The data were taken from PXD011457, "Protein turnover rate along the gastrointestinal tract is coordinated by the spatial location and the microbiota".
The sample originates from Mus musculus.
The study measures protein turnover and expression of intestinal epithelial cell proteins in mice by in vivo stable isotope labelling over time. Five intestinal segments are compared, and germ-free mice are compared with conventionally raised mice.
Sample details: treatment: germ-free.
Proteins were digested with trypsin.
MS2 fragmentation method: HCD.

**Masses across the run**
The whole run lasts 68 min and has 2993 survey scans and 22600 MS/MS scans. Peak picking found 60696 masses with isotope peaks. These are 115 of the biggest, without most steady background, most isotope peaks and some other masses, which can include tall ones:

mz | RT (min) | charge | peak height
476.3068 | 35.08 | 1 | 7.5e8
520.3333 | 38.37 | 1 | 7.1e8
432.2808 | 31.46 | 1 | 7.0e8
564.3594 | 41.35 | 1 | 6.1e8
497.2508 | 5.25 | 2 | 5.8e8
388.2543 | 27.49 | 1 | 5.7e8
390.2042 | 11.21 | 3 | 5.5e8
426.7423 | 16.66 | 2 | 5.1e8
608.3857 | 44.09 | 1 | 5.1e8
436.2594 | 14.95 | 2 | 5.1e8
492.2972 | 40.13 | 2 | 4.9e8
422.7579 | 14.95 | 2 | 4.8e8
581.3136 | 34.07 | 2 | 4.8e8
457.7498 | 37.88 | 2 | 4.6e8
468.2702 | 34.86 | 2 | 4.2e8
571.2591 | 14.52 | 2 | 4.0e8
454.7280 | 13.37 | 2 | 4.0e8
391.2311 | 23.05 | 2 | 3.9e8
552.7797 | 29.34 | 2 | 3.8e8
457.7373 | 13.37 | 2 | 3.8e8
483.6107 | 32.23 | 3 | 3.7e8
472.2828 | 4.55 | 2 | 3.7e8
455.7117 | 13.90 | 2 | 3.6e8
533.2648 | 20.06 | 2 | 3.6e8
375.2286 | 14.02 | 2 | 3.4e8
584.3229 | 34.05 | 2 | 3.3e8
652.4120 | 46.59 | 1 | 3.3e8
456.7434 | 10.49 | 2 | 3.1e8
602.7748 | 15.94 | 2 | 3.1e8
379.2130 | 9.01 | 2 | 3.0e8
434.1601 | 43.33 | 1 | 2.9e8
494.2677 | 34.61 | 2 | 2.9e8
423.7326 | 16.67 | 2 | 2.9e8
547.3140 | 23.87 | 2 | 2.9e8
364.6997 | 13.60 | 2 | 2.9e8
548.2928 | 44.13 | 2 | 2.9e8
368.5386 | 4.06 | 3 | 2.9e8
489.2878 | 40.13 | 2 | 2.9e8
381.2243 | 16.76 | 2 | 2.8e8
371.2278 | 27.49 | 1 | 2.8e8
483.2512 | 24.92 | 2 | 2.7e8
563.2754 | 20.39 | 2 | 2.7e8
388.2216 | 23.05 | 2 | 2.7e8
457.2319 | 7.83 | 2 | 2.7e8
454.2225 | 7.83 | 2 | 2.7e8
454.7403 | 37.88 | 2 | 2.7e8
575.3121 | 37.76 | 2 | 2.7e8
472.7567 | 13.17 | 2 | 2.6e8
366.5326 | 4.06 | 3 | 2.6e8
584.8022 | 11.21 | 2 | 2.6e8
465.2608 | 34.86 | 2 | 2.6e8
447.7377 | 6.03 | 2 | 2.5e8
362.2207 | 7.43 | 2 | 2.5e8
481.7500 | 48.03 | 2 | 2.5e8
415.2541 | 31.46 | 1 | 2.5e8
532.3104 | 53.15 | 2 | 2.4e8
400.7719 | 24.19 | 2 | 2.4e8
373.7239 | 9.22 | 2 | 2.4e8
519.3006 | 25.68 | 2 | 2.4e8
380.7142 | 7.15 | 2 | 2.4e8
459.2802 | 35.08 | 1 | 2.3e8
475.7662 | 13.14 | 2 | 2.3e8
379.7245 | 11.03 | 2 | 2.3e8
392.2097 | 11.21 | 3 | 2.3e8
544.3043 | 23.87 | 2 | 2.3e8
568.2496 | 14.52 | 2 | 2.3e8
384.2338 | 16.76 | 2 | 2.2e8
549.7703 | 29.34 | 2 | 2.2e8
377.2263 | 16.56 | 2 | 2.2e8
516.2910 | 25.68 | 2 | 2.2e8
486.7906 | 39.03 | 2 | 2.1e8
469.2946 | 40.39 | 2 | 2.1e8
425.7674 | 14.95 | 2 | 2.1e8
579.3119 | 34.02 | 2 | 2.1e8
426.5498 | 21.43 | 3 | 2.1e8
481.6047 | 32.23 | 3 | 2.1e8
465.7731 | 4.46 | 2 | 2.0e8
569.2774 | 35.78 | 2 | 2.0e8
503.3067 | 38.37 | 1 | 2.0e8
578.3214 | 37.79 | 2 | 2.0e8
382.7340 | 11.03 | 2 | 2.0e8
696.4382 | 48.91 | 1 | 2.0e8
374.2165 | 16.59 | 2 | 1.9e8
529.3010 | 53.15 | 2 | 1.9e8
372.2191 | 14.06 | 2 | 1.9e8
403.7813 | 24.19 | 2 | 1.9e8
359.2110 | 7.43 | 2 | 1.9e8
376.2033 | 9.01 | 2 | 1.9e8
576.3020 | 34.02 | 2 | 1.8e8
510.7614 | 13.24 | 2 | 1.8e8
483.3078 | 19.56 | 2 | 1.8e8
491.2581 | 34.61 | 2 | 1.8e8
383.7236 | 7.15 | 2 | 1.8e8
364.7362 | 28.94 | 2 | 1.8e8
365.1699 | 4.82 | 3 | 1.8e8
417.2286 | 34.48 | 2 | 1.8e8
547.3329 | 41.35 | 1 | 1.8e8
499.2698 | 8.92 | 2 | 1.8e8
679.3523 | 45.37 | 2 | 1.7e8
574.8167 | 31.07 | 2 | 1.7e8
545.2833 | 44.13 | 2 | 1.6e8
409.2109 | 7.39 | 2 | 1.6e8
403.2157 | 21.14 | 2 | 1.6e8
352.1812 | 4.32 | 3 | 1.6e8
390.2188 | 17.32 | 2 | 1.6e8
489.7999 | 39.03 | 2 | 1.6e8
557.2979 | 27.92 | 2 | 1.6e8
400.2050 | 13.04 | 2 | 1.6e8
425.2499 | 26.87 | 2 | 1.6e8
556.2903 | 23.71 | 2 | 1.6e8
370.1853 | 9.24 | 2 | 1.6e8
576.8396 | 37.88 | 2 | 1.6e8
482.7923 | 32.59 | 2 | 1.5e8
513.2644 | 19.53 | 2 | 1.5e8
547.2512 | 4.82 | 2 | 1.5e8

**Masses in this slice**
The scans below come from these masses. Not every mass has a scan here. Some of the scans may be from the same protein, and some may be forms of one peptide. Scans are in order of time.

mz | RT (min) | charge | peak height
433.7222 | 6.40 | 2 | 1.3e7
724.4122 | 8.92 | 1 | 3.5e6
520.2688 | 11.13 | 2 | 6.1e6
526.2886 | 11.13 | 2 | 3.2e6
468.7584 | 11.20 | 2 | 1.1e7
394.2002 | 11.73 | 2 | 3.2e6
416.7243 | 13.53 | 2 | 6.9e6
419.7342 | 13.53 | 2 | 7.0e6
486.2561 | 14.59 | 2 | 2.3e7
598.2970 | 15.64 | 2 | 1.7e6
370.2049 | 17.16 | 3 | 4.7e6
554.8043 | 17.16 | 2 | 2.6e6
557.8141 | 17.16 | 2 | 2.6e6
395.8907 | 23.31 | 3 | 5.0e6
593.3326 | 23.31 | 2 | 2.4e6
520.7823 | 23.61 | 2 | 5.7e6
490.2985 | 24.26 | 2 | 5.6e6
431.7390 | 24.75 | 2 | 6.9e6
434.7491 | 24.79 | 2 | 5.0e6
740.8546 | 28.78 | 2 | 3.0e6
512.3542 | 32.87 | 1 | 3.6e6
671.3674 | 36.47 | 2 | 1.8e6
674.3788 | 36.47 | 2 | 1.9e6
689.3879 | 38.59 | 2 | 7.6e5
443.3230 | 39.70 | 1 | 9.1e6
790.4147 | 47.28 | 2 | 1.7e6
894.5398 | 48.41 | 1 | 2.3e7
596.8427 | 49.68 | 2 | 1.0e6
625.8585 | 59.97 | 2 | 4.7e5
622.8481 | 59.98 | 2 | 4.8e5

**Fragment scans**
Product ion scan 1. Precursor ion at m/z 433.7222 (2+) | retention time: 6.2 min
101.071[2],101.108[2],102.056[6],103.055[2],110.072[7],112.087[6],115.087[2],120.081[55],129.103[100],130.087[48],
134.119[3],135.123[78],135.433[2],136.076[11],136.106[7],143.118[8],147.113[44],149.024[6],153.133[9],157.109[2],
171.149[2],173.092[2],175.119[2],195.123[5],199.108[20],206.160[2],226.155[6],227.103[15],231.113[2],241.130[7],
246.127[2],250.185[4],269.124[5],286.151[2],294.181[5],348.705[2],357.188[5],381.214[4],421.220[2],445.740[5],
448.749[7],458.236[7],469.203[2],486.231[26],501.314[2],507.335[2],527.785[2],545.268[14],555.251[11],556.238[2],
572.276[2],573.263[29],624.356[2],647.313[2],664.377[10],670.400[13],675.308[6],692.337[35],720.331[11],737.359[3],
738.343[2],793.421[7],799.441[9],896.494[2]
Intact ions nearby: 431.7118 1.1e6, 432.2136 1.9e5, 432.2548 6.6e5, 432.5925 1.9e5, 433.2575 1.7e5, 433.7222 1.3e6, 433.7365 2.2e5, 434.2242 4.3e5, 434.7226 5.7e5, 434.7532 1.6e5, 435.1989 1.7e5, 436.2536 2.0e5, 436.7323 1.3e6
Peak assignments: 147.113 -> y1; 294.181 -> y2; 381.214 -> y3; 286.151 -> b2; 357.188 -> b3; 486.231 -> b4; 573.263 -> b5; 720.331 -> b6; 129.103 -> y1-18; 130.087 -> y1-17; 269.124 -> b2-17; 469.203 -> b4-17; 555.251 -> b5-18; 556.238 -> b5-17; 458.236 -> a4; 545.268 -> a5; 692.337 -> a6; 101.108 -> immonium K; 102.056 -> immonium E; 112.087 -> immonium R-17; 120.081 -> immonium F
Top candidate: REAESFK, probability 98%
Protein: DnaJ homolog subfamily C member 7 (Dnajc7, Q9QYI3)

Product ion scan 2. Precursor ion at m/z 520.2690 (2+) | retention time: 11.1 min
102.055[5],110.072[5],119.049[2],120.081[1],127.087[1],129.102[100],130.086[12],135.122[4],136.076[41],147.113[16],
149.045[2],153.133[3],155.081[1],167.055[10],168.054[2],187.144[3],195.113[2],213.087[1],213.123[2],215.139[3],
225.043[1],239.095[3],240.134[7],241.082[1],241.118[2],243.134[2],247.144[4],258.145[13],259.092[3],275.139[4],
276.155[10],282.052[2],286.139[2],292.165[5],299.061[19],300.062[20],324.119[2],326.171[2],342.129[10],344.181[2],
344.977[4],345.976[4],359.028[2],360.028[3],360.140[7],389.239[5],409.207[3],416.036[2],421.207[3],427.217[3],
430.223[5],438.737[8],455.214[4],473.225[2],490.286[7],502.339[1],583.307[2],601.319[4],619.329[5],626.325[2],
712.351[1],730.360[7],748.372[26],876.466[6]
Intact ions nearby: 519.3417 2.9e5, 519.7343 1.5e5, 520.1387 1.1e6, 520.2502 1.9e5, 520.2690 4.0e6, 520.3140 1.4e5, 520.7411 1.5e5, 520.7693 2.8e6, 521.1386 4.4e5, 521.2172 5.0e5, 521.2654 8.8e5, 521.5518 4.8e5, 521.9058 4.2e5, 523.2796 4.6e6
Peak assignments: 147.113 -> y1; 276.155 -> y2; 389.239 -> y3; 490.286 -> y4; 619.329 -> y5; 748.372 -> y6; 876.466 -> y7; 438.737 -> y7^2; 292.165 -> b2; 421.207 -> b3; 129.102 -> y1-18; 130.086 -> y1-17; 258.145 -> y2-18; 601.319 -> y5-18; 730.360 -> y6-18; 430.223 -> y7-17^2; 275.139 -> b2-17; 326.171 -> internal ETI-18; 342.129 -> internal EET-18; 344.181 -> internal ETI; 360.140 -> internal EET; 473.225 -> internal EETI; 102.055 -> immonium E; 136.076 -> immonium Y
Top candidate: YKEETIEK, probability 99%
Protein: Large ribosomal subunit protein uL24 (Rpl26, P61255)

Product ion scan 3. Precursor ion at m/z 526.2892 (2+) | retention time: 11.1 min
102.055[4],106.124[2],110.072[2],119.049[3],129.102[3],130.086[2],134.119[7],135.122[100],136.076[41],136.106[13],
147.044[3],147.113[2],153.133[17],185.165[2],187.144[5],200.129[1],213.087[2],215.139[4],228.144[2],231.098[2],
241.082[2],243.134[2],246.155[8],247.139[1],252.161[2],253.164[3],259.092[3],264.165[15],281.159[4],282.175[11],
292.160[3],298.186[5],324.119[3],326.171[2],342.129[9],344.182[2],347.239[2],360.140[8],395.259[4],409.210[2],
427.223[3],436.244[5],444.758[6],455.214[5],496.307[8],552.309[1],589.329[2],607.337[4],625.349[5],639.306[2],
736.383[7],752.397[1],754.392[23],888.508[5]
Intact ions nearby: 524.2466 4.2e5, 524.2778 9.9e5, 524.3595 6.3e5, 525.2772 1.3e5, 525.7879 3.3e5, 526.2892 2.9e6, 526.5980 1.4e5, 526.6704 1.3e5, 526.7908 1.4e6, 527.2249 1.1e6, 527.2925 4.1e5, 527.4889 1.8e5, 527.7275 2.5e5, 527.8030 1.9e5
Peak assignments: 153.133 -> y1; 282.175 -> y2; 395.259 -> y3; 496.307 -> y4; 625.349 -> y5; 754.392 -> y6; 888.508 -> y7; 444.758 -> y7^2; 298.186 -> b2; 427.223 -> b3; 135.122 -> y1-18; 136.106 -> y1-17; 264.165 -> y2-18; 607.337 -> y5-18; 736.383 -> y6-18; 436.244 -> y7-17^2; 281.159 -> b2-17; 639.306 -> b5-18; 752.397 -> b6-18; 187.144 -> internal TI-28; 213.087 -> internal ET-18; 215.139 -> internal TI; 231.098 -> internal ET; 241.082 -> internal EE-18; 243.134 -> internal IE; 259.092 -> internal EE; 326.171 -> internal ETI-18; 342.129 -> internal EET-18; 344.182 -> internal ETI; 360.140 -> internal EET; 102.055 -> immonium E; 136.076 -> immonium Y
Top candidate: YK(+6.02)EETIEK(+6.02), probability 99%
Protein: Large ribosomal subunit protein uL24 (Rpl26, P61255)

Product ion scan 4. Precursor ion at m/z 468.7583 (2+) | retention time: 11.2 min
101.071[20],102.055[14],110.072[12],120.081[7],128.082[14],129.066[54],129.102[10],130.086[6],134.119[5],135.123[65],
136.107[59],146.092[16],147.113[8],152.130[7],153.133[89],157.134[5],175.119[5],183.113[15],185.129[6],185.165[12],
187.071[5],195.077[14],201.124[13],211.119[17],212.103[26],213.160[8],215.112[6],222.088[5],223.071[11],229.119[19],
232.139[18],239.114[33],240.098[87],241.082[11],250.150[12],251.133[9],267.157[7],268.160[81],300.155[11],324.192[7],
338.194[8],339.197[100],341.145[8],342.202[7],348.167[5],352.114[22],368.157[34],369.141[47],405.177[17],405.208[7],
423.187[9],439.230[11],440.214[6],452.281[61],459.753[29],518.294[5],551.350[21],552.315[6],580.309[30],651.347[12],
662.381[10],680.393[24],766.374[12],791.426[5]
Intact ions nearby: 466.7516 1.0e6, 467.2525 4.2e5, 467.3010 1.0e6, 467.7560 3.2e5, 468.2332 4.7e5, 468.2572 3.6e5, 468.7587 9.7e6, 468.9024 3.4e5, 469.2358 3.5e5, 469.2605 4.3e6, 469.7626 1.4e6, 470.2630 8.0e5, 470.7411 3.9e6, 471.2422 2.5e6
Peak assignments: 153.133 -> y1; 268.160 -> y2; 339.197 -> y3; 452.281 -> y4; 551.350 -> y5; 680.393 -> y6; 135.123 -> y1-18; 136.107 -> y1-17; 250.150 -> y2-18; 251.133 -> y2-17; 662.381 -> y6-18; 791.426 -> y7-17; 239.114 -> b2-18; 240.098 -> b2-17; 368.157 -> b3-18; 369.141 -> b3-17; 580.309 -> b5-18; 651.347 -> b6-18; 766.374 -> b7-18; 101.071 -> a1; 459.753 -> p-18^2; 157.134 -> internal IA-28; 185.129 -> internal IA; 185.165 -> internal VI-28; 187.071 -> internal AD; 201.124 -> internal EV-28; 213.160 -> internal VI; 229.119 -> internal EV; 300.155 -> internal IAD; 324.192 -> internal EVI-18; 342.202 -> internal EVI; 102.055 -> immonium E
Top candidate: QQEVIADK(+6.02), probability 99%
Protein: Cytoplasmic dynein 1 heavy chain 1 (Dync1h1, Q9JHU4)

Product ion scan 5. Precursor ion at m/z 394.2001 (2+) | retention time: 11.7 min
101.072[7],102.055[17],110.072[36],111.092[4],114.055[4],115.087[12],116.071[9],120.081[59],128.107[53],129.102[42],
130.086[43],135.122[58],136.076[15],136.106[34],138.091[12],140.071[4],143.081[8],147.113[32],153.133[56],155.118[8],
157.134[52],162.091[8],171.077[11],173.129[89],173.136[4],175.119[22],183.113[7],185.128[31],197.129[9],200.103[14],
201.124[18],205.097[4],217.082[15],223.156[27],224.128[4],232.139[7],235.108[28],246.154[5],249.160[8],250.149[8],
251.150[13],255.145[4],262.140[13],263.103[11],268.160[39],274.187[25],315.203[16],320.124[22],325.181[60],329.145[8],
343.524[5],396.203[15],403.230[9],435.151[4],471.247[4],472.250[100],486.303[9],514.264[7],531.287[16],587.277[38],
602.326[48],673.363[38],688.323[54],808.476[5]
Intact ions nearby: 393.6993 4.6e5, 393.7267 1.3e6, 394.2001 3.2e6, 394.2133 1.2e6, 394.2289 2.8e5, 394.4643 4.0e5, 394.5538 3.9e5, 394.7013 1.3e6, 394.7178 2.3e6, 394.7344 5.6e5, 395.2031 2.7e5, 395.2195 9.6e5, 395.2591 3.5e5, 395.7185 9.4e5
Peak assignments: 153.133 -> y1; 268.160 -> y2; 325.181 -> y3; 472.250 -> y4; 587.277 -> y5; 688.323 -> y6; 201.124 -> b2; 135.122 -> y1-18; 136.106 -> y1-17; 250.149 -> y2-18; 183.113 -> b2-18; 173.129 -> a2; 320.124 -> internal DFG; 435.151 -> internal DFGD; 120.081 -> immonium F
Top candidate: VTDFGDK(+6.02), probability 99%
Protein: Cytoplasmic dynein 1 heavy chain 1 (Dync1h1, Q9JHU4)

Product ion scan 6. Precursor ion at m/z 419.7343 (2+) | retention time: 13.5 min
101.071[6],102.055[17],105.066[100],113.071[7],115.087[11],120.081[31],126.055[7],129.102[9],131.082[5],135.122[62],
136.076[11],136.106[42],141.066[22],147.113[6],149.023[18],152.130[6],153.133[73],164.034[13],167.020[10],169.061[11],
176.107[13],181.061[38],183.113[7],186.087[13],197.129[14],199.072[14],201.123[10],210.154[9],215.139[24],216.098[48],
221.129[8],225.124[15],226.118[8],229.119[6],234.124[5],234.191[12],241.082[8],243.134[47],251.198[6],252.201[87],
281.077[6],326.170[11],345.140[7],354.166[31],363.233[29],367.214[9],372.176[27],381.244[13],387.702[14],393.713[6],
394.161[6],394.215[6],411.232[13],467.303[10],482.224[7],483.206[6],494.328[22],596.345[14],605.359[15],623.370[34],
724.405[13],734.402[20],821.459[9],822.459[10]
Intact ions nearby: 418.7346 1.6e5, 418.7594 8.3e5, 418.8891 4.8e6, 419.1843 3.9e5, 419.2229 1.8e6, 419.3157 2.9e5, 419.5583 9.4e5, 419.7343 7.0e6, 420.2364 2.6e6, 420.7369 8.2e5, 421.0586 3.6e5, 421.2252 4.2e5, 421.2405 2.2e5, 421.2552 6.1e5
Peak assignments: 153.133 -> y1; 252.201 -> y2; 381.244 -> y3; 494.328 -> y4; 623.370 -> y5; 216.098 -> b2; 345.140 -> b3; 135.122 -> y1-18; 136.106 -> y1-17; 234.191 -> y2-18; 363.233 -> y3-18; 605.359 -> y5-18; 734.402 -> y6-17; 367.214 -> y6-18^2; 199.072 -> b2-17; 354.166 -> internal ELE-18; 372.176 -> internal ELE; 101.071 -> immonium Q; 102.055 -> immonium E
Top candidate: SQELEVK(+6.02), probability 99%
Protein: Cytoplasmic dynein 1 heavy chain 1 (Dync1h1, Q9JHU4)

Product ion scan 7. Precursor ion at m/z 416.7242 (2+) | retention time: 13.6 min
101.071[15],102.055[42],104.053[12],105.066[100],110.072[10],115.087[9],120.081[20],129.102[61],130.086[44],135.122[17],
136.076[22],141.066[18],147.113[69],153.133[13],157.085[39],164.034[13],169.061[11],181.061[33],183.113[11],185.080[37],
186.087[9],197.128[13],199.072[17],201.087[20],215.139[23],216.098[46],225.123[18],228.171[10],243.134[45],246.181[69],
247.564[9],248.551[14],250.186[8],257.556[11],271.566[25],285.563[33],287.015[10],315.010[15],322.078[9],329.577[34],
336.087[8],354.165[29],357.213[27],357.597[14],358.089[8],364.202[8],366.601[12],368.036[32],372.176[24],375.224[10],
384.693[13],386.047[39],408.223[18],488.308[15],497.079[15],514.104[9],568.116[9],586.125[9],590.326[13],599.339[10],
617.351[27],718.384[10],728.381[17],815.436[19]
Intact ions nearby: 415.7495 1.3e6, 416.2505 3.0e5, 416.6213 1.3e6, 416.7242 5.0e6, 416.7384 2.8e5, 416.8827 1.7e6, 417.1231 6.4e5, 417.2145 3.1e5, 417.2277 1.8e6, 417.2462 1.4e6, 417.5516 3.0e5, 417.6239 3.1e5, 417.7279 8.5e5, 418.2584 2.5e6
Against scan 6, this peptide measures about 6.02 Da lighter. The peaks in common include that scan's b2. Moved by the same mass: scan 6's y1 to 147.113, y2 to 246.181, y3 to 375.224, y4 to 488.308, y5 to 617.351.
Peak assignments: 147.113 -> y1; 246.181 -> y2; 375.224 -> y3; 488.308 -> y4; 617.351 -> y5; 216.098 -> b2; 129.102 -> y1-18; 130.086 -> y1-17; 228.171 -> y2-18; 357.213 -> y3-18; 599.339 -> y5-18; 728.381 -> y6-17; 364.202 -> y6-18^2; 199.072 -> b2-17; 354.165 -> internal ELE-18; 372.176 -> internal ELE; 101.071 -> immonium Q; 102.055 -> immonium E
Top candidate: SQELEVK, probability 99%
Protein: Cytoplasmic dynein 1 heavy chain 1 (Dync1h1, Q9JHU4)

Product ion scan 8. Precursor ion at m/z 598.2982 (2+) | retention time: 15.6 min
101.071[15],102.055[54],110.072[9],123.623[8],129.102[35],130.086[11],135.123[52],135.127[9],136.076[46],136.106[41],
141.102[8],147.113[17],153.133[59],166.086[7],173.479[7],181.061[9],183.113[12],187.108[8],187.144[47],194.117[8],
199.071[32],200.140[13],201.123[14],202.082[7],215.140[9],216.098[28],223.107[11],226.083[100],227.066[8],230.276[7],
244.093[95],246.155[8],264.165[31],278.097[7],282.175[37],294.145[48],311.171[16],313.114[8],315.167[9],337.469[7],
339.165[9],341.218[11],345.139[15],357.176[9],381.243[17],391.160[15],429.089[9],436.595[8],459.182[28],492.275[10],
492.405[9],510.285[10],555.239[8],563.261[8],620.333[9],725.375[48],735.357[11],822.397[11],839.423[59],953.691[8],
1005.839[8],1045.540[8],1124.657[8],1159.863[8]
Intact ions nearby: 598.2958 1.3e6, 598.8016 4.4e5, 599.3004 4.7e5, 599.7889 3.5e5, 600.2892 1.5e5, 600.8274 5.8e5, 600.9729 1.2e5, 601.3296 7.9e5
Peak assignments: 153.133 -> y1; 282.175 -> y2; 381.243 -> y3; 510.285 -> y4; 725.375 -> y6; 839.423 -> y7; 244.093 -> b2; 357.176 -> b3; 135.123 -> y1-18; 136.106 -> y1-17; 264.165 -> y2-18; 492.275 -> y4-18; 620.333 -> y5-18; 822.397 -> y7-17; 226.083 -> b2-18; 227.066 -> b2-17; 339.165 -> b3-18; 102.055 -> a1; 216.098 -> a2; 202.082 -> internal NS; 315.167 -> internal INS; 345.139 -> internal SQE; 459.182 -> internal NSQE; 101.071 -> immonium Q
Top candidate: ENINSQEVEK(+6.02), probability 99%
Protein: Pinin (Pnn, O35691)

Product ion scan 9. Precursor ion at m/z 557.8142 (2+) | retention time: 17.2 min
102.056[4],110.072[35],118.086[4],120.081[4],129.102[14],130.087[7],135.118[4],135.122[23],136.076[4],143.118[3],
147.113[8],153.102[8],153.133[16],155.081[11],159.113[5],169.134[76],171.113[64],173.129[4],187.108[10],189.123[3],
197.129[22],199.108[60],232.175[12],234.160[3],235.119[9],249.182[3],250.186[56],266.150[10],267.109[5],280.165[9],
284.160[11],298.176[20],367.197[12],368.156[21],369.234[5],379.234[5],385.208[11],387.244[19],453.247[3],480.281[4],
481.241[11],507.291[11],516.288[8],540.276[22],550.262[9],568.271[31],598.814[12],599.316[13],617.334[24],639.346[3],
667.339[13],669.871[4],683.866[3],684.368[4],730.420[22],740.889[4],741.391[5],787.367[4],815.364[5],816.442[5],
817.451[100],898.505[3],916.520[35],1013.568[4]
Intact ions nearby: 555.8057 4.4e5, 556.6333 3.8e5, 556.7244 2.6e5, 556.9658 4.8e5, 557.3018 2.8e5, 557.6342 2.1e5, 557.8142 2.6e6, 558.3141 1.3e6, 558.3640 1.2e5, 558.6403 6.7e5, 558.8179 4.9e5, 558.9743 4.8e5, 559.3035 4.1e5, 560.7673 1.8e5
Peak assignments: 153.133 -> y1; 250.186 -> y2; 387.244 -> y3; 516.288 -> y4; 617.334 -> y5; 730.420 -> y6; 817.451 -> y7; 916.520 -> y8; 1013.568 -> y9; 507.291 -> y9^2; 199.108 -> b2; 298.176 -> b3; 385.208 -> b4; 135.122 -> y1-18; 232.175 -> y2-18; 369.234 -> y3-18; 898.505 -> y8-18; 280.165 -> b3-18; 367.197 -> b4-18; 480.281 -> b5-18; 171.113 -> a2; 159.113 -> internal VS-28; 169.134 -> internal PV-28; 187.108 -> internal VS; 197.129 -> internal PV; 235.119 -> internal HP; 266.150 -> internal PVS-18; 267.109 -> internal EH; 284.160 -> internal PVS; 368.156 -> internal TEH; 481.241 -> internal ITEH; 102.056 -> immonium E; 110.072 -> immonium H
Top candidate: TPVSITEHPK(+6.02), probability 99%
Protein: Cytoplasmic dynein 1 heavy chain 1 (Dync1h1, Q9JHU4)

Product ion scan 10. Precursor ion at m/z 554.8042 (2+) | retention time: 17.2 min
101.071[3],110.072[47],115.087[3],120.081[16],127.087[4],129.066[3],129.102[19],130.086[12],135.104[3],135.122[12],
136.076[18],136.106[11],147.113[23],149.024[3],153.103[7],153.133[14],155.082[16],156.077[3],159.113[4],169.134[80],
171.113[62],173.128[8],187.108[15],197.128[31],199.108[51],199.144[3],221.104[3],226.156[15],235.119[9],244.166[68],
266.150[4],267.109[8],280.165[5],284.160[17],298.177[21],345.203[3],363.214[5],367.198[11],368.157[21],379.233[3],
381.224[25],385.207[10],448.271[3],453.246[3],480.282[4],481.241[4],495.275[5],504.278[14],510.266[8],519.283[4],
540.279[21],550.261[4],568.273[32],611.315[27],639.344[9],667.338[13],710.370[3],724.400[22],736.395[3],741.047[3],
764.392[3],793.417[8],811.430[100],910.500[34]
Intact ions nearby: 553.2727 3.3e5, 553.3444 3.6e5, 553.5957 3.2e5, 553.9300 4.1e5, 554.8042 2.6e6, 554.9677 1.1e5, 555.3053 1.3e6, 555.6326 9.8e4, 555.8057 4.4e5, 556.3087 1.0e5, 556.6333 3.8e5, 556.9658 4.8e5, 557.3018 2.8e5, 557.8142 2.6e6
Relative to scan 9, the neutral mass is about 6.02 Da lighter. The peaks in common include scan 9's b2, b3 and b4. Shifted by that mass: that scan's y1 to 147.113, y2 to 244.166, y3 to 381.224, y4 to 510.266, y5 to 611.315.
Peak assignments: 147.113 -> y1; 244.166 -> y2; 381.224 -> y3; 510.266 -> y4; 611.315 -> y5; 724.400 -> y6; 811.430 -> y7; 910.500 -> y8; 504.278 -> y9^2; 199.108 -> b2; 298.177 -> b3; 385.207 -> b4; 129.102 -> y1-18; 130.086 -> y1-17; 226.156 -> y2-18; 363.214 -> y3-18; 793.417 -> y7-18; 495.275 -> y9-18^2; 280.165 -> b3-18; 367.198 -> b4-18; 480.282 -> b5-18; 710.370 -> b7-18; 171.113 -> a2; 159.113 -> internal VS-28; 169.134 -> internal PV-28; 187.108 -> internal VS; 197.128 -> internal PV; 235.119 -> internal HP; 266.150 -> internal PVS-18; 267.109 -> internal EH; 284.160 -> internal PVS; 368.157 -> internal TEH; 481.241 -> internal ITEH; 110.072 -> immonium H
Top candidate: TPVSITEHPK, probability 99%
Protein: Cytoplasmic dynein 1 heavy chain 1 (Dync1h1, Q9JHU4)

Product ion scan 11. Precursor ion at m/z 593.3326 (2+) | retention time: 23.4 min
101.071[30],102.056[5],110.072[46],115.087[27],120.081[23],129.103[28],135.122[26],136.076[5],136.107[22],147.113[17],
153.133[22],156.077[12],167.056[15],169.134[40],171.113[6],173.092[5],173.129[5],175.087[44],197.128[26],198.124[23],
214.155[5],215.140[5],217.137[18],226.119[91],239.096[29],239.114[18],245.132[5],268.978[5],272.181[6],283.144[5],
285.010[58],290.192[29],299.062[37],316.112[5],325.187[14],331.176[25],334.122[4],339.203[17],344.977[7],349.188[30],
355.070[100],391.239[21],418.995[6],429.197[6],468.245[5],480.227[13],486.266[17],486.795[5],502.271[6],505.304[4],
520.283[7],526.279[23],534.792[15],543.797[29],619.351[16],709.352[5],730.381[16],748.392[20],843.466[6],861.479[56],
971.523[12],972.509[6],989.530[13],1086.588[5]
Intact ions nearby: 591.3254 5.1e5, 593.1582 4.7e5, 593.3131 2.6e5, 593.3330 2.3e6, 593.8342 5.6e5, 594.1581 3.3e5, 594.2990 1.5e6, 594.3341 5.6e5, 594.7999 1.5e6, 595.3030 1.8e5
Peak assignments: 153.133 -> y1; 290.192 -> y2; 391.239 -> y3; 520.283 -> y4; 619.351 -> y5; 748.392 -> y6; 861.479 -> y7; 989.530 -> y8; 1086.588 -> y9; 543.797 -> y9^2; 197.128 -> b2; 325.187 -> b3; 135.122 -> y1-18; 136.107 -> y1-17; 272.181 -> y2-18; 502.271 -> y4-18; 730.381 -> y6-18; 843.466 -> y7-18; 971.523 -> y8-18; 972.509 -> y8-17; 486.266 -> y8-18^2; 534.792 -> y9-18^2; 169.134 -> a2; 339.203 -> internal PQI; 468.245 -> internal PQIE; 101.071 -> immonium Q; 102.056 -> immonium E; 110.072 -> immonium H
Top candidate: VPQIEVETHK(+6.02), probability 99%
Protein: Cytoplasmic dynein 1 heavy chain 1 (Dync1h1, Q9JHU4)

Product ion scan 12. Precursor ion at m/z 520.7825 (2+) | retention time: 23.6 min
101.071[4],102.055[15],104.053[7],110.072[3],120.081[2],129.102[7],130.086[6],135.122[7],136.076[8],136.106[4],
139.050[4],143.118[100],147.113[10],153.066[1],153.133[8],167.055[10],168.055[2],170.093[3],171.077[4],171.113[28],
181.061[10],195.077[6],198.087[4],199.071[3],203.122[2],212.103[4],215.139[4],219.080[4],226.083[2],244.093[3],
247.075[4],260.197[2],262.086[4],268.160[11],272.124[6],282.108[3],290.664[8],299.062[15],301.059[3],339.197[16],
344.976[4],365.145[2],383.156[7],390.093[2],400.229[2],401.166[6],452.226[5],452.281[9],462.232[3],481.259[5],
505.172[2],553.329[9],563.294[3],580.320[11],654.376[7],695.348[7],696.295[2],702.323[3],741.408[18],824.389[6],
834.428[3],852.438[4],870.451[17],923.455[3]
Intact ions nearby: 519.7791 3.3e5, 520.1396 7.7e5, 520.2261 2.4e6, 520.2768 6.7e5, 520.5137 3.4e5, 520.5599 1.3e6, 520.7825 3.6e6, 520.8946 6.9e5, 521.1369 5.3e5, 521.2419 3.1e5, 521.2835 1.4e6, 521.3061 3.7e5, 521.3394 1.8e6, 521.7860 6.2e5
Peak assignments: 153.133 -> y1; 268.160 -> y2; 339.197 -> y3; 452.281 -> y4; 553.329 -> y5; 654.376 -> y6; 741.408 -> y7; 870.451 -> y8; 171.113 -> b2; 135.122 -> y1-18; 136.106 -> y1-17; 852.438 -> y8-18; 143.118 -> a2; 215.139 -> internal TL; 102.055 -> immonium E
Top candidate: GLESTTLADK(+6.02), probability 99%
Protein: Cysteine and glycine-rich protein 1 (Csrp1, P97315)

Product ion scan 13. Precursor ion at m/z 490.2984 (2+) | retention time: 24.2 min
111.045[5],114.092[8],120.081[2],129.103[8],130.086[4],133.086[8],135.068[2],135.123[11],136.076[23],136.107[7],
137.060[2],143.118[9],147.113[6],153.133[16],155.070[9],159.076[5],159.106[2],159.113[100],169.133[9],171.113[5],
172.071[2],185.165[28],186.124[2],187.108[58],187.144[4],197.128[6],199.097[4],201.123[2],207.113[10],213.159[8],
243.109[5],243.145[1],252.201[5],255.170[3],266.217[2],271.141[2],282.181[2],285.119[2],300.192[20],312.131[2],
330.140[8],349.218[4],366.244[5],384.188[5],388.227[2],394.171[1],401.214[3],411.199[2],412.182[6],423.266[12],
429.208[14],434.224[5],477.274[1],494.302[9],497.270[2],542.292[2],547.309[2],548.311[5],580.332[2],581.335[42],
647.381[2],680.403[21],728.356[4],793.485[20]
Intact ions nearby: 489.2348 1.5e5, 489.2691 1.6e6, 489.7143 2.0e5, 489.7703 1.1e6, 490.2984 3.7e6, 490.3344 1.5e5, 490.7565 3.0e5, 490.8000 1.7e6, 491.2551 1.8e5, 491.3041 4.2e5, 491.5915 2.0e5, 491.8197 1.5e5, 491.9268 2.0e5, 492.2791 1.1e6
Peak assignments: 153.133 -> y1; 252.201 -> y2; 366.244 -> y3; 423.266 -> y4; 494.302 -> y5; 581.335 -> y6; 680.403 -> y7; 793.485 -> y8; 187.108 -> b2; 300.192 -> b3; 135.123 -> y1-18; 136.107 -> y1-17; 349.218 -> y3-17; 477.274 -> y5-17; 282.181 -> b3-18; 159.113 -> a2; 159.076 -> internal SA; 172.071 -> internal GN; 185.165 -> internal VL-28; 213.159 -> internal VL; 243.109 -> internal AGN; 271.141 -> internal GNV; 330.140 -> internal SAGN
Top candidate: SVLVSAGNVK(+6.02), probability 99%
Protein: Cytoplasmic dynein 1 heavy chain 1 (Dync1h1, Q9JHU4)

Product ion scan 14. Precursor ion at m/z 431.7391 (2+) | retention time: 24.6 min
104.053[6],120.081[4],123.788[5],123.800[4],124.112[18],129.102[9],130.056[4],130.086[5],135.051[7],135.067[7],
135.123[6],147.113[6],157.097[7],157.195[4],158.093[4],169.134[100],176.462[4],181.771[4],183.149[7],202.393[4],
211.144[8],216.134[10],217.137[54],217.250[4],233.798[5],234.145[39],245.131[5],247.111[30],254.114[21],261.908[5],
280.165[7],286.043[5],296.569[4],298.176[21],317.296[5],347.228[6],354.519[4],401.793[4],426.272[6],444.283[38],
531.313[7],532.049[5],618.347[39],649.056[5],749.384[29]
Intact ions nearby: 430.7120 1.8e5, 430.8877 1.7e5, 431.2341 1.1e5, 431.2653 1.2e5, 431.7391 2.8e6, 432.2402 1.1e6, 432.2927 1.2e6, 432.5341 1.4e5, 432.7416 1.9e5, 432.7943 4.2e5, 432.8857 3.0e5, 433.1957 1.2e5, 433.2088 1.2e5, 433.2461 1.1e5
Peak assignments: 147.113 -> y1; 234.145 -> y2; 347.228 -> y3; 444.283 -> y4; 531.313 -> y5; 618.347 -> y6; 749.384 -> y7; 245.131 -> b2; 129.102 -> y1-18; 130.086 -> y1-17; 216.134 -> y2-18; 426.272 -> y4-18; 217.137 -> a2; 183.149 -> internal PL-28; 211.144 -> internal PL; 280.165 -> internal SPL-18; 298.176 -> internal SPL; 104.053 -> immonium M
Top candidate: IMSSPLSK, probability 99%
Protein: Large ribosomal subunit protein uL24 (Rpl26, P61255)

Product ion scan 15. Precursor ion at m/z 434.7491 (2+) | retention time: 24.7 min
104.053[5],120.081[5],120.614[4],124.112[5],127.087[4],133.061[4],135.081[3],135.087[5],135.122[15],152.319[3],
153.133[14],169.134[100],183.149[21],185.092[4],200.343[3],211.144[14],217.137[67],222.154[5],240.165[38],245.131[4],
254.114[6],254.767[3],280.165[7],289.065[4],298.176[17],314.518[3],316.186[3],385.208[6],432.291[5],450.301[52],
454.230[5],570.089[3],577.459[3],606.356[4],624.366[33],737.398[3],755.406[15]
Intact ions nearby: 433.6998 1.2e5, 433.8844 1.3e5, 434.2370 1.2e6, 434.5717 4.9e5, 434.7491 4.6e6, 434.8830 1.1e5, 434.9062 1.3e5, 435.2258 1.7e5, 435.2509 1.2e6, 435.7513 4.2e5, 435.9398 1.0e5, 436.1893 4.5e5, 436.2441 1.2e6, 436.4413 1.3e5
Relative to scan 14, the neutral mass is about 6.02 Da heavier. Shared peaks include that scan's b2. Shifted by that mass: scan 14's y1 to 153.133, y2 to 240.165, y4 to 450.301, y6 to 624.366, y7 to 755.406.
Peak assignments: 153.133 -> y1; 240.165 -> y2; 450.301 -> y4; 624.366 -> y6; 755.406 -> y7; 245.131 -> b2; 135.122 -> y1-18; 222.154 -> y2-18; 432.291 -> y4-18; 606.356 -> y6-18; 737.398 -> y7-18; 217.137 -> a2; 183.149 -> internal PL-28; 185.092 -> internal SP; 211.144 -> internal PL; 280.165 -> internal SPL-18; 298.176 -> internal SPL; 385.208 -> internal SSPL; 104.053 -> immonium M
Top candidate: IMSSPLSK(+6.02), probability 99%
Protein: Large ribosomal subunit protein uL24 (Rpl26, P61255)

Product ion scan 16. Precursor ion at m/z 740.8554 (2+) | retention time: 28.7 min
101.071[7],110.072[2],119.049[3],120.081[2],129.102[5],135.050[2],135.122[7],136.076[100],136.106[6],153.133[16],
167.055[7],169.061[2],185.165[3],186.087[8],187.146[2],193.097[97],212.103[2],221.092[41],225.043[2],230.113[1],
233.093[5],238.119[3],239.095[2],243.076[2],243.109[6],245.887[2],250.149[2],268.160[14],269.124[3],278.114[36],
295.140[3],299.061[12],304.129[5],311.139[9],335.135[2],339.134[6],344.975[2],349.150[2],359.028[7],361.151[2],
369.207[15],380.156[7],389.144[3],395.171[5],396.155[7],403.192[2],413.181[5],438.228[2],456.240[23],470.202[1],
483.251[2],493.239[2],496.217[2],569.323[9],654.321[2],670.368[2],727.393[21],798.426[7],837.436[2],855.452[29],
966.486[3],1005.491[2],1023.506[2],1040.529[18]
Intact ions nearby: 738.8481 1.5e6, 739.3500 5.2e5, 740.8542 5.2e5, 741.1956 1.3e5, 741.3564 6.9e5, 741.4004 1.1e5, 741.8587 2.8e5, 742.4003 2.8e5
Peak assignments: 153.133 -> y1; 268.160 -> y2; 369.207 -> y3; 456.240 -> y4; 569.323 -> y5; 670.368 -> y6; 727.393 -> y7; 798.426 -> y8; 855.452 -> y9; 1040.529 -> y11; 221.092 -> b2; 278.114 -> b3; 135.122 -> y1-18; 136.106 -> y1-17; 250.149 -> y2-18; 438.228 -> y4-18; 837.436 -> y9-18; 966.486 -> y10-17; 483.251 -> y10-18^2; 1023.506 -> y11-17; 193.097 -> a2; 186.087 -> internal GQ; 212.103 -> internal AGT-18; 230.113 -> internal AGT; 243.109 -> internal GQG; 349.150 -> internal YGQ; 101.071 -> immonium Q; 136.076 -> immonium Y
Top candidate: GYGYGQGAGTLSTDK(+6.02), probability 99%
Protein: Cysteine and glycine-rich protein 1 (Csrp1, P97315)

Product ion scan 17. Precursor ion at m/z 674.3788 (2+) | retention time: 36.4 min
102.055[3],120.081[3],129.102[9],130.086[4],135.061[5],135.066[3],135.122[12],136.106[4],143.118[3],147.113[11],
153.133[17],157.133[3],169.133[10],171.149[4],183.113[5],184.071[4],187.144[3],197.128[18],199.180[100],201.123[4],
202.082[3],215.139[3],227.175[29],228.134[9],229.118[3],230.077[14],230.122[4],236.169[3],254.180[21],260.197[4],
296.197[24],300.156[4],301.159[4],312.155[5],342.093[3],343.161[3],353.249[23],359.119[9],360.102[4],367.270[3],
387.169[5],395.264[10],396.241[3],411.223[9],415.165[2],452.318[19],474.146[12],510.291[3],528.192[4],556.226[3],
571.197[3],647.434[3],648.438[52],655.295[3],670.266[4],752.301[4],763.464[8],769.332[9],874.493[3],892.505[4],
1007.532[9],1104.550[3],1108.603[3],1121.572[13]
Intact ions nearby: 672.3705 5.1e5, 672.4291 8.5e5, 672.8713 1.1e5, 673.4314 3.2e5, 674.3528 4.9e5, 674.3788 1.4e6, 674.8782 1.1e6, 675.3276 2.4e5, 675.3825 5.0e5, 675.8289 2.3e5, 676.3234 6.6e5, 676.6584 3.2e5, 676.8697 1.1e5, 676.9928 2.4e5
Peak assignments: 153.133 -> y1; 254.180 -> y2; 353.249 -> y3; 452.318 -> y4; 648.438 -> y6; 763.464 -> y7; 892.505 -> y8; 1007.532 -> y9; 1121.572 -> y10; 227.175 -> b2; 135.122 -> y1-18; 136.106 -> y1-17; 236.169 -> y2-18; 874.493 -> y8-18; 1104.550 -> y10-17; 199.180 -> a2; 169.133 -> internal PV-28; 183.113 -> internal VT-18; 197.128 -> internal PV; 201.123 -> internal VT; 202.082 -> internal ND-28; 228.134 -> internal LN; 230.077 -> internal ND; 296.197 -> internal PVV; 312.155 -> internal DPV; 342.093 -> internal DED-18; 343.161 -> internal LND; 359.119 -> internal NDE; 360.102 -> internal DED; 395.264 -> internal PVVV; 411.223 -> internal DPVV; 474.146 -> internal NDED; 102.055 -> immonium E
Top candidate: LLNDEDPVVVTK(+6.02), probability 99%
Protein: Junction plakoglobin (Jup, Q02257)

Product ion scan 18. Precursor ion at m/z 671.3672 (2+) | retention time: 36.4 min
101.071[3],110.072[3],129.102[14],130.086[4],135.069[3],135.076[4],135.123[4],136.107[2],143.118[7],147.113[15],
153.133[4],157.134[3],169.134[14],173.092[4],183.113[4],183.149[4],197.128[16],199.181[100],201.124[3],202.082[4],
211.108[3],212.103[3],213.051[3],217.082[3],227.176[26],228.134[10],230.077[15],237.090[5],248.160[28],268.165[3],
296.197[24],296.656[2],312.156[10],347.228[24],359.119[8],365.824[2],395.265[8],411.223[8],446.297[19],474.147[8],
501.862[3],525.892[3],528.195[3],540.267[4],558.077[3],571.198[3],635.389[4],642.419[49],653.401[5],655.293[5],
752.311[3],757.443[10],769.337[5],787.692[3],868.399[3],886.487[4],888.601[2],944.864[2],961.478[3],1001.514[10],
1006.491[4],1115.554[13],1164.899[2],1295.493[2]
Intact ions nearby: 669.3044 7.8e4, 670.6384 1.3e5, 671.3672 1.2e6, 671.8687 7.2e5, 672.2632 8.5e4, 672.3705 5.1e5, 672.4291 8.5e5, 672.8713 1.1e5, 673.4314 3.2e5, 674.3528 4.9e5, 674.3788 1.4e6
Relative to scan 17, the neutral mass is about 6.02 Da lighter. Shared peaks include that scan's b2. Moved by the same mass: scan 17's y1 to 147.113, y2 to 248.160, y3 to 347.228, y4 to 446.297, y6 to 642.419.
Peak assignments: 147.113 -> y1; 248.160 -> y2; 347.228 -> y3; 446.297 -> y4; 642.419 -> y6; 757.443 -> y7; 886.487 -> y8; 1001.514 -> y9; 1115.554 -> y10; 227.176 -> b2; 129.102 -> y1-18; 130.086 -> y1-17; 199.181 -> a2; 169.134 -> internal PV-28; 183.113 -> internal VT-18; 197.128 -> internal PV; 201.124 -> internal VT; 202.082 -> internal ND-28; 228.134 -> internal LN; 230.077 -> internal ND; 296.197 -> internal PVV; 312.156 -> internal DPV; 359.119 -> internal NDE; 395.265 -> internal PVVV; 411.223 -> internal DPVV; 474.147 -> internal NDED
Top candidate: LLNDEDPVVVTK, probability 99%
Protein: Junction plakoglobin (Jup, Q02257)

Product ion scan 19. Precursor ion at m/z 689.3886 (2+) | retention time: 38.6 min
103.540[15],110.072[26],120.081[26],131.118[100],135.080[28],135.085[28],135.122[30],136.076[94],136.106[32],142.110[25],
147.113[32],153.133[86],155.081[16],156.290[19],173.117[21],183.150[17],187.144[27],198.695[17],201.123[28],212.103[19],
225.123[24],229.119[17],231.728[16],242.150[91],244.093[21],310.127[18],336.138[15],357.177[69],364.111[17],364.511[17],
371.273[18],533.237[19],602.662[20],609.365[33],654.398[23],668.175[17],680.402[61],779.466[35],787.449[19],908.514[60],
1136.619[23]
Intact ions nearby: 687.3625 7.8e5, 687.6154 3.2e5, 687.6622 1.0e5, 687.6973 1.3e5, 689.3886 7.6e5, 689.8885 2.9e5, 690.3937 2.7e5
Peak assignments: 153.133 -> y1; 609.365 -> y5; 680.402 -> y6; 779.466 -> y7; 908.514 -> y8; 1136.619 -> y10; 242.150 -> b2; 357.177 -> b3; 135.122 -> y1-18; 136.106 -> y1-17; 225.123 -> b2-17
Top candidate: LQDLEVANQTLK(+6.02), probability 99%
Protein: Autophagy-related protein 16-1 (Atg16l1, Q8C0J2)

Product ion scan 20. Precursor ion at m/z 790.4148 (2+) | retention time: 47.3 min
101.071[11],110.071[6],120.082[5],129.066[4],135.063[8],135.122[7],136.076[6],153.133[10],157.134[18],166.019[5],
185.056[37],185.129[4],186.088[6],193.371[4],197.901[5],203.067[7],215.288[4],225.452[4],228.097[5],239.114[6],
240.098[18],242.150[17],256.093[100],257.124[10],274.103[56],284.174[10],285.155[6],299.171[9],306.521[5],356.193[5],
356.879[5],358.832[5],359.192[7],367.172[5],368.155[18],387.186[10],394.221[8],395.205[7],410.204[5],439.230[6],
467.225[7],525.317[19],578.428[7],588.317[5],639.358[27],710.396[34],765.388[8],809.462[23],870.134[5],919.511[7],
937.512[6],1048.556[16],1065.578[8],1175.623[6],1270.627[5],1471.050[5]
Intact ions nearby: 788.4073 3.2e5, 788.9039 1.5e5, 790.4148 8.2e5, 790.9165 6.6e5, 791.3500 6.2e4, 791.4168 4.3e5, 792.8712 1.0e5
Peak assignments: 153.133 -> y1; 284.174 -> y2; 525.317 -> y4; 639.358 -> y5; 710.396 -> y6; 809.462 -> y7; 937.512 -> y8; 1065.578 -> y9; 203.067 -> b2; 274.103 -> b3; 387.186 -> b4; 135.122 -> y1-18; 394.221 -> y3-18; 395.205 -> y3-17; 1048.556 -> y9-17; 185.056 -> b2-18; 256.093 -> b3-18; 359.192 -> a4; 157.134 -> internal AI-28; 185.129 -> internal AI; 186.088 -> internal AN; 242.150 -> internal IQ; 257.124 -> internal QQ; 285.155 -> internal VAN; 299.171 -> internal QVA; 356.193 -> internal QQV; 101.071 -> immonium Q
Top candidate: DSAIQQQVANLQMK(+6.02), probability 99%
Protein: Cytoplasmic dynein 1 heavy chain 1 (Dync1h1, Q9JHU4)

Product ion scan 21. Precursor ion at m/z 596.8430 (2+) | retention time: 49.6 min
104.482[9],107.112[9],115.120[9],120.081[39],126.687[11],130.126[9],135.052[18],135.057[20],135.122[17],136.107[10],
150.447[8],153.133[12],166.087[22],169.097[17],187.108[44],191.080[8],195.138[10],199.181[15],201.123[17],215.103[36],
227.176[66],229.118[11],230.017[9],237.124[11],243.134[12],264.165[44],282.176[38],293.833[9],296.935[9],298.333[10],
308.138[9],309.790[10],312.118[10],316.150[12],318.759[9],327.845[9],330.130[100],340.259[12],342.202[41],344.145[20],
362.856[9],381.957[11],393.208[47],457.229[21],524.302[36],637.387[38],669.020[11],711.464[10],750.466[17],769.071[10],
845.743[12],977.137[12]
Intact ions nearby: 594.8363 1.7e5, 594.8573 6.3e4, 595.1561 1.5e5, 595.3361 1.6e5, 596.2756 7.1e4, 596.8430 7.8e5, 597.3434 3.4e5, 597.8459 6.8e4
Peak assignments: 153.133 -> y1; 282.176 -> y2; 524.302 -> y4; 637.387 -> y5; 750.466 -> y6; 215.103 -> b2; 330.130 -> b3; 135.122 -> y1-18; 136.107 -> y1-17; 264.165 -> y2-18; 393.208 -> y3-18; 312.118 -> b3-18; 187.108 -> a2; 199.181 -> internal LL-28; 201.123 -> internal DL-28; 227.176 -> internal LL; 229.118 -> internal DL; 243.134 -> internal IE; 340.259 -> internal LLI; 342.202 -> internal DLL; 344.145 -> internal DDL; 457.229 -> internal DDLL
Top candidate: VDDLLIIEEK(+6.02), probability 99%
Protein: Cytoplasmic dynein 1 heavy chain 1 (Dync1h1, Q9JHU4)

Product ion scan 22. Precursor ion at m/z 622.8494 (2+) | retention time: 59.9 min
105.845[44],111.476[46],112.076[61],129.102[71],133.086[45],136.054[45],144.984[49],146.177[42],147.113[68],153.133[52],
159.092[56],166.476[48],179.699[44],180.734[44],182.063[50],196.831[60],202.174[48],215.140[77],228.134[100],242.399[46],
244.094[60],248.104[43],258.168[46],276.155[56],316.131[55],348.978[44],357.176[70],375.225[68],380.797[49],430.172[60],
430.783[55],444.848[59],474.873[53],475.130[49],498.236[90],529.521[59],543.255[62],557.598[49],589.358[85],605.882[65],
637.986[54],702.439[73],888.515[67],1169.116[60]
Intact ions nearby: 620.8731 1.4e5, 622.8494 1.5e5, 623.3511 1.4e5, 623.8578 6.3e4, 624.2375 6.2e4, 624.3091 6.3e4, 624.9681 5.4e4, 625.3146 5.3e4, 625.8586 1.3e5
Peak assignments: 147.113 -> y1; 276.155 -> y2; 375.225 -> y3; 589.358 -> y5; 702.439 -> y6; 888.515 -> y7; 228.134 -> b2; 357.176 -> b3; 543.255 -> b4; 129.102 -> y1-18; 430.172 -> internal NEW; 159.092 -> immonium W
Top candidate: INEWLTLVEK, probability 99%
Protein: Cytoplasmic dynein 1 heavy chain 1 (Dync1h1, Q9JHU4)

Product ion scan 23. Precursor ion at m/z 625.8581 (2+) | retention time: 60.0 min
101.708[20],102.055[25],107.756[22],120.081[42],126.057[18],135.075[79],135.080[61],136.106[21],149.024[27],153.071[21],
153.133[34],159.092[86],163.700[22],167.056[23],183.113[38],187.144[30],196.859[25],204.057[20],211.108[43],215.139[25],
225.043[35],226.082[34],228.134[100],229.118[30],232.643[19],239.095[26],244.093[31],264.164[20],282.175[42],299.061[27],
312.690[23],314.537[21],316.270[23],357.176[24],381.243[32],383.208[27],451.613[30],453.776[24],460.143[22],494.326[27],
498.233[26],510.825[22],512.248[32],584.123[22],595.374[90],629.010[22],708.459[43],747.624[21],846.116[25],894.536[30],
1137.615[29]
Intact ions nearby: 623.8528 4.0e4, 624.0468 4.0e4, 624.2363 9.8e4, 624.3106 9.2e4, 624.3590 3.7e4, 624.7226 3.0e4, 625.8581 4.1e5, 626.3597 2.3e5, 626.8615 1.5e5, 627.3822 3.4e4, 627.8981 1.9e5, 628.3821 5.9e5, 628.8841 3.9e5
Relative to scan 22, the neutral mass is about 6.02 Da heavier. The peaks in common include that scan's b2 and b3. Shifted by that mass: that scan's y1 to 153.133, y2 to 282.175, y3 to 381.243, y5 to 595.374, y6 to 708.459.
Peak assignments: 153.133 -> y1; 282.175 -> y2; 381.243 -> y3; 494.326 -> y4; 595.374 -> y5; 708.459 -> y6; 894.536 -> y7; 1137.615 -> y9; 228.134 -> b2; 357.176 -> b3; 136.106 -> y1-17; 264.164 -> y2-18; 211.108 -> b2-17; 102.055 -> immonium E; 159.092 -> immonium W
Top candidate: INEWLTLVEK(+6.02), probability 99%
Protein: Cytoplasmic dynein 1 heavy chain 1 (Dync1h1, Q9JHU4)

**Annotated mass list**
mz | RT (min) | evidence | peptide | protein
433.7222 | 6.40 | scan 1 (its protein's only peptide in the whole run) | REAESFK | Dnajc7 (rests on one peptide)
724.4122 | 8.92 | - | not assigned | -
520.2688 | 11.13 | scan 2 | YKEETIEK | Rpl26
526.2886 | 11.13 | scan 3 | YK(+6.02)EETIEK(+6.02) | Rpl26
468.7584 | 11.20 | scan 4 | QQEVIADK(+6.02) | Dync1h1
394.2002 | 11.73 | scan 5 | VTDFGDK(+6.02) | Dync1h1
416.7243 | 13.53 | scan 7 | SQELEVK | Dync1h1
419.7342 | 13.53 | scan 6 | SQELEVK(+6.02) | Dync1h1
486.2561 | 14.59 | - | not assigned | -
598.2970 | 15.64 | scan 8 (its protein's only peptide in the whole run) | ENINSQEVEK(+6.02) | Pnn (rests on one peptide)
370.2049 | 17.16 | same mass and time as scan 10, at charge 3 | TPVSITEHPK | Dync1h1
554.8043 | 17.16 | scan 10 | TPVSITEHPK | Dync1h1
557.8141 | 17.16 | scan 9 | TPVSITEHPK(+6.02) | Dync1h1
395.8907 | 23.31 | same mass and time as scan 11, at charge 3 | VPQIEVETHK(+6.02) | Dync1h1
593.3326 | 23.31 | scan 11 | VPQIEVETHK(+6.02) | Dync1h1
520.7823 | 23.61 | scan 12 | GLESTTLADK(+6.02) | Csrp1
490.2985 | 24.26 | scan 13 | SVLVSAGNVK(+6.02) | Dync1h1
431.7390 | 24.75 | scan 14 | IMSSPLSK | Rpl26
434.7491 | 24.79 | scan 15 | IMSSPLSK(+6.02) | Rpl26
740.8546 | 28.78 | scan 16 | GYGYGQGAGTLSTDK(+6.02) | Csrp1
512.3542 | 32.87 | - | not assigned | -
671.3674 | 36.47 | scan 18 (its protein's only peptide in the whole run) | LLNDEDPVVVTK | Jup (rests on one peptide)
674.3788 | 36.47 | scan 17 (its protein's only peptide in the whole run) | LLNDEDPVVVTK(+6.02) | Jup (rests on one peptide)
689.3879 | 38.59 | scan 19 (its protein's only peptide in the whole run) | LQDLEVANQTLK(+6.02) | Atg16l1 (rests on one peptide)
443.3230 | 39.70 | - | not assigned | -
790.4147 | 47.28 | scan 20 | DSAIQQQVANLQMK(+6.02) | Dync1h1
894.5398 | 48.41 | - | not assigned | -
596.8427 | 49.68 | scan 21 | VDDLLIIEEK(+6.02) | Dync1h1
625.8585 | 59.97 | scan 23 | INEWLTLVEK(+6.02) | Dync1h1
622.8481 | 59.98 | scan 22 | INEWLTLVEK | Dync1h1

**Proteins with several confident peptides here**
- Scans 2, 3, 14 and 15: 2 peptides of Large ribosomal subunit protein uL24 (Rpl26, P61255). These scans cover residues 29-36 and 135-142 of its 145 residues.
- Scans 4, 5, 6, 7, 9, 10, 11, 13, 20, 21, 22 and 23: 9 peptides of Cytoplasmic dynein 1 heavy chain 1 (Dync1h1, Q9JHU4). These scans cover residues 227-233, 845-854, 1227-1240, 1686-1705, 2093-2102, 2550-2559, 3224-3230 and 3265-3272 of its 4644 residues.
- Scans 12 and 16: 2 peptides of Cysteine and glycine-rich protein 1 (Csrp1, P97315). These scans cover residues 70-84 and 152-161 of its 193 residues.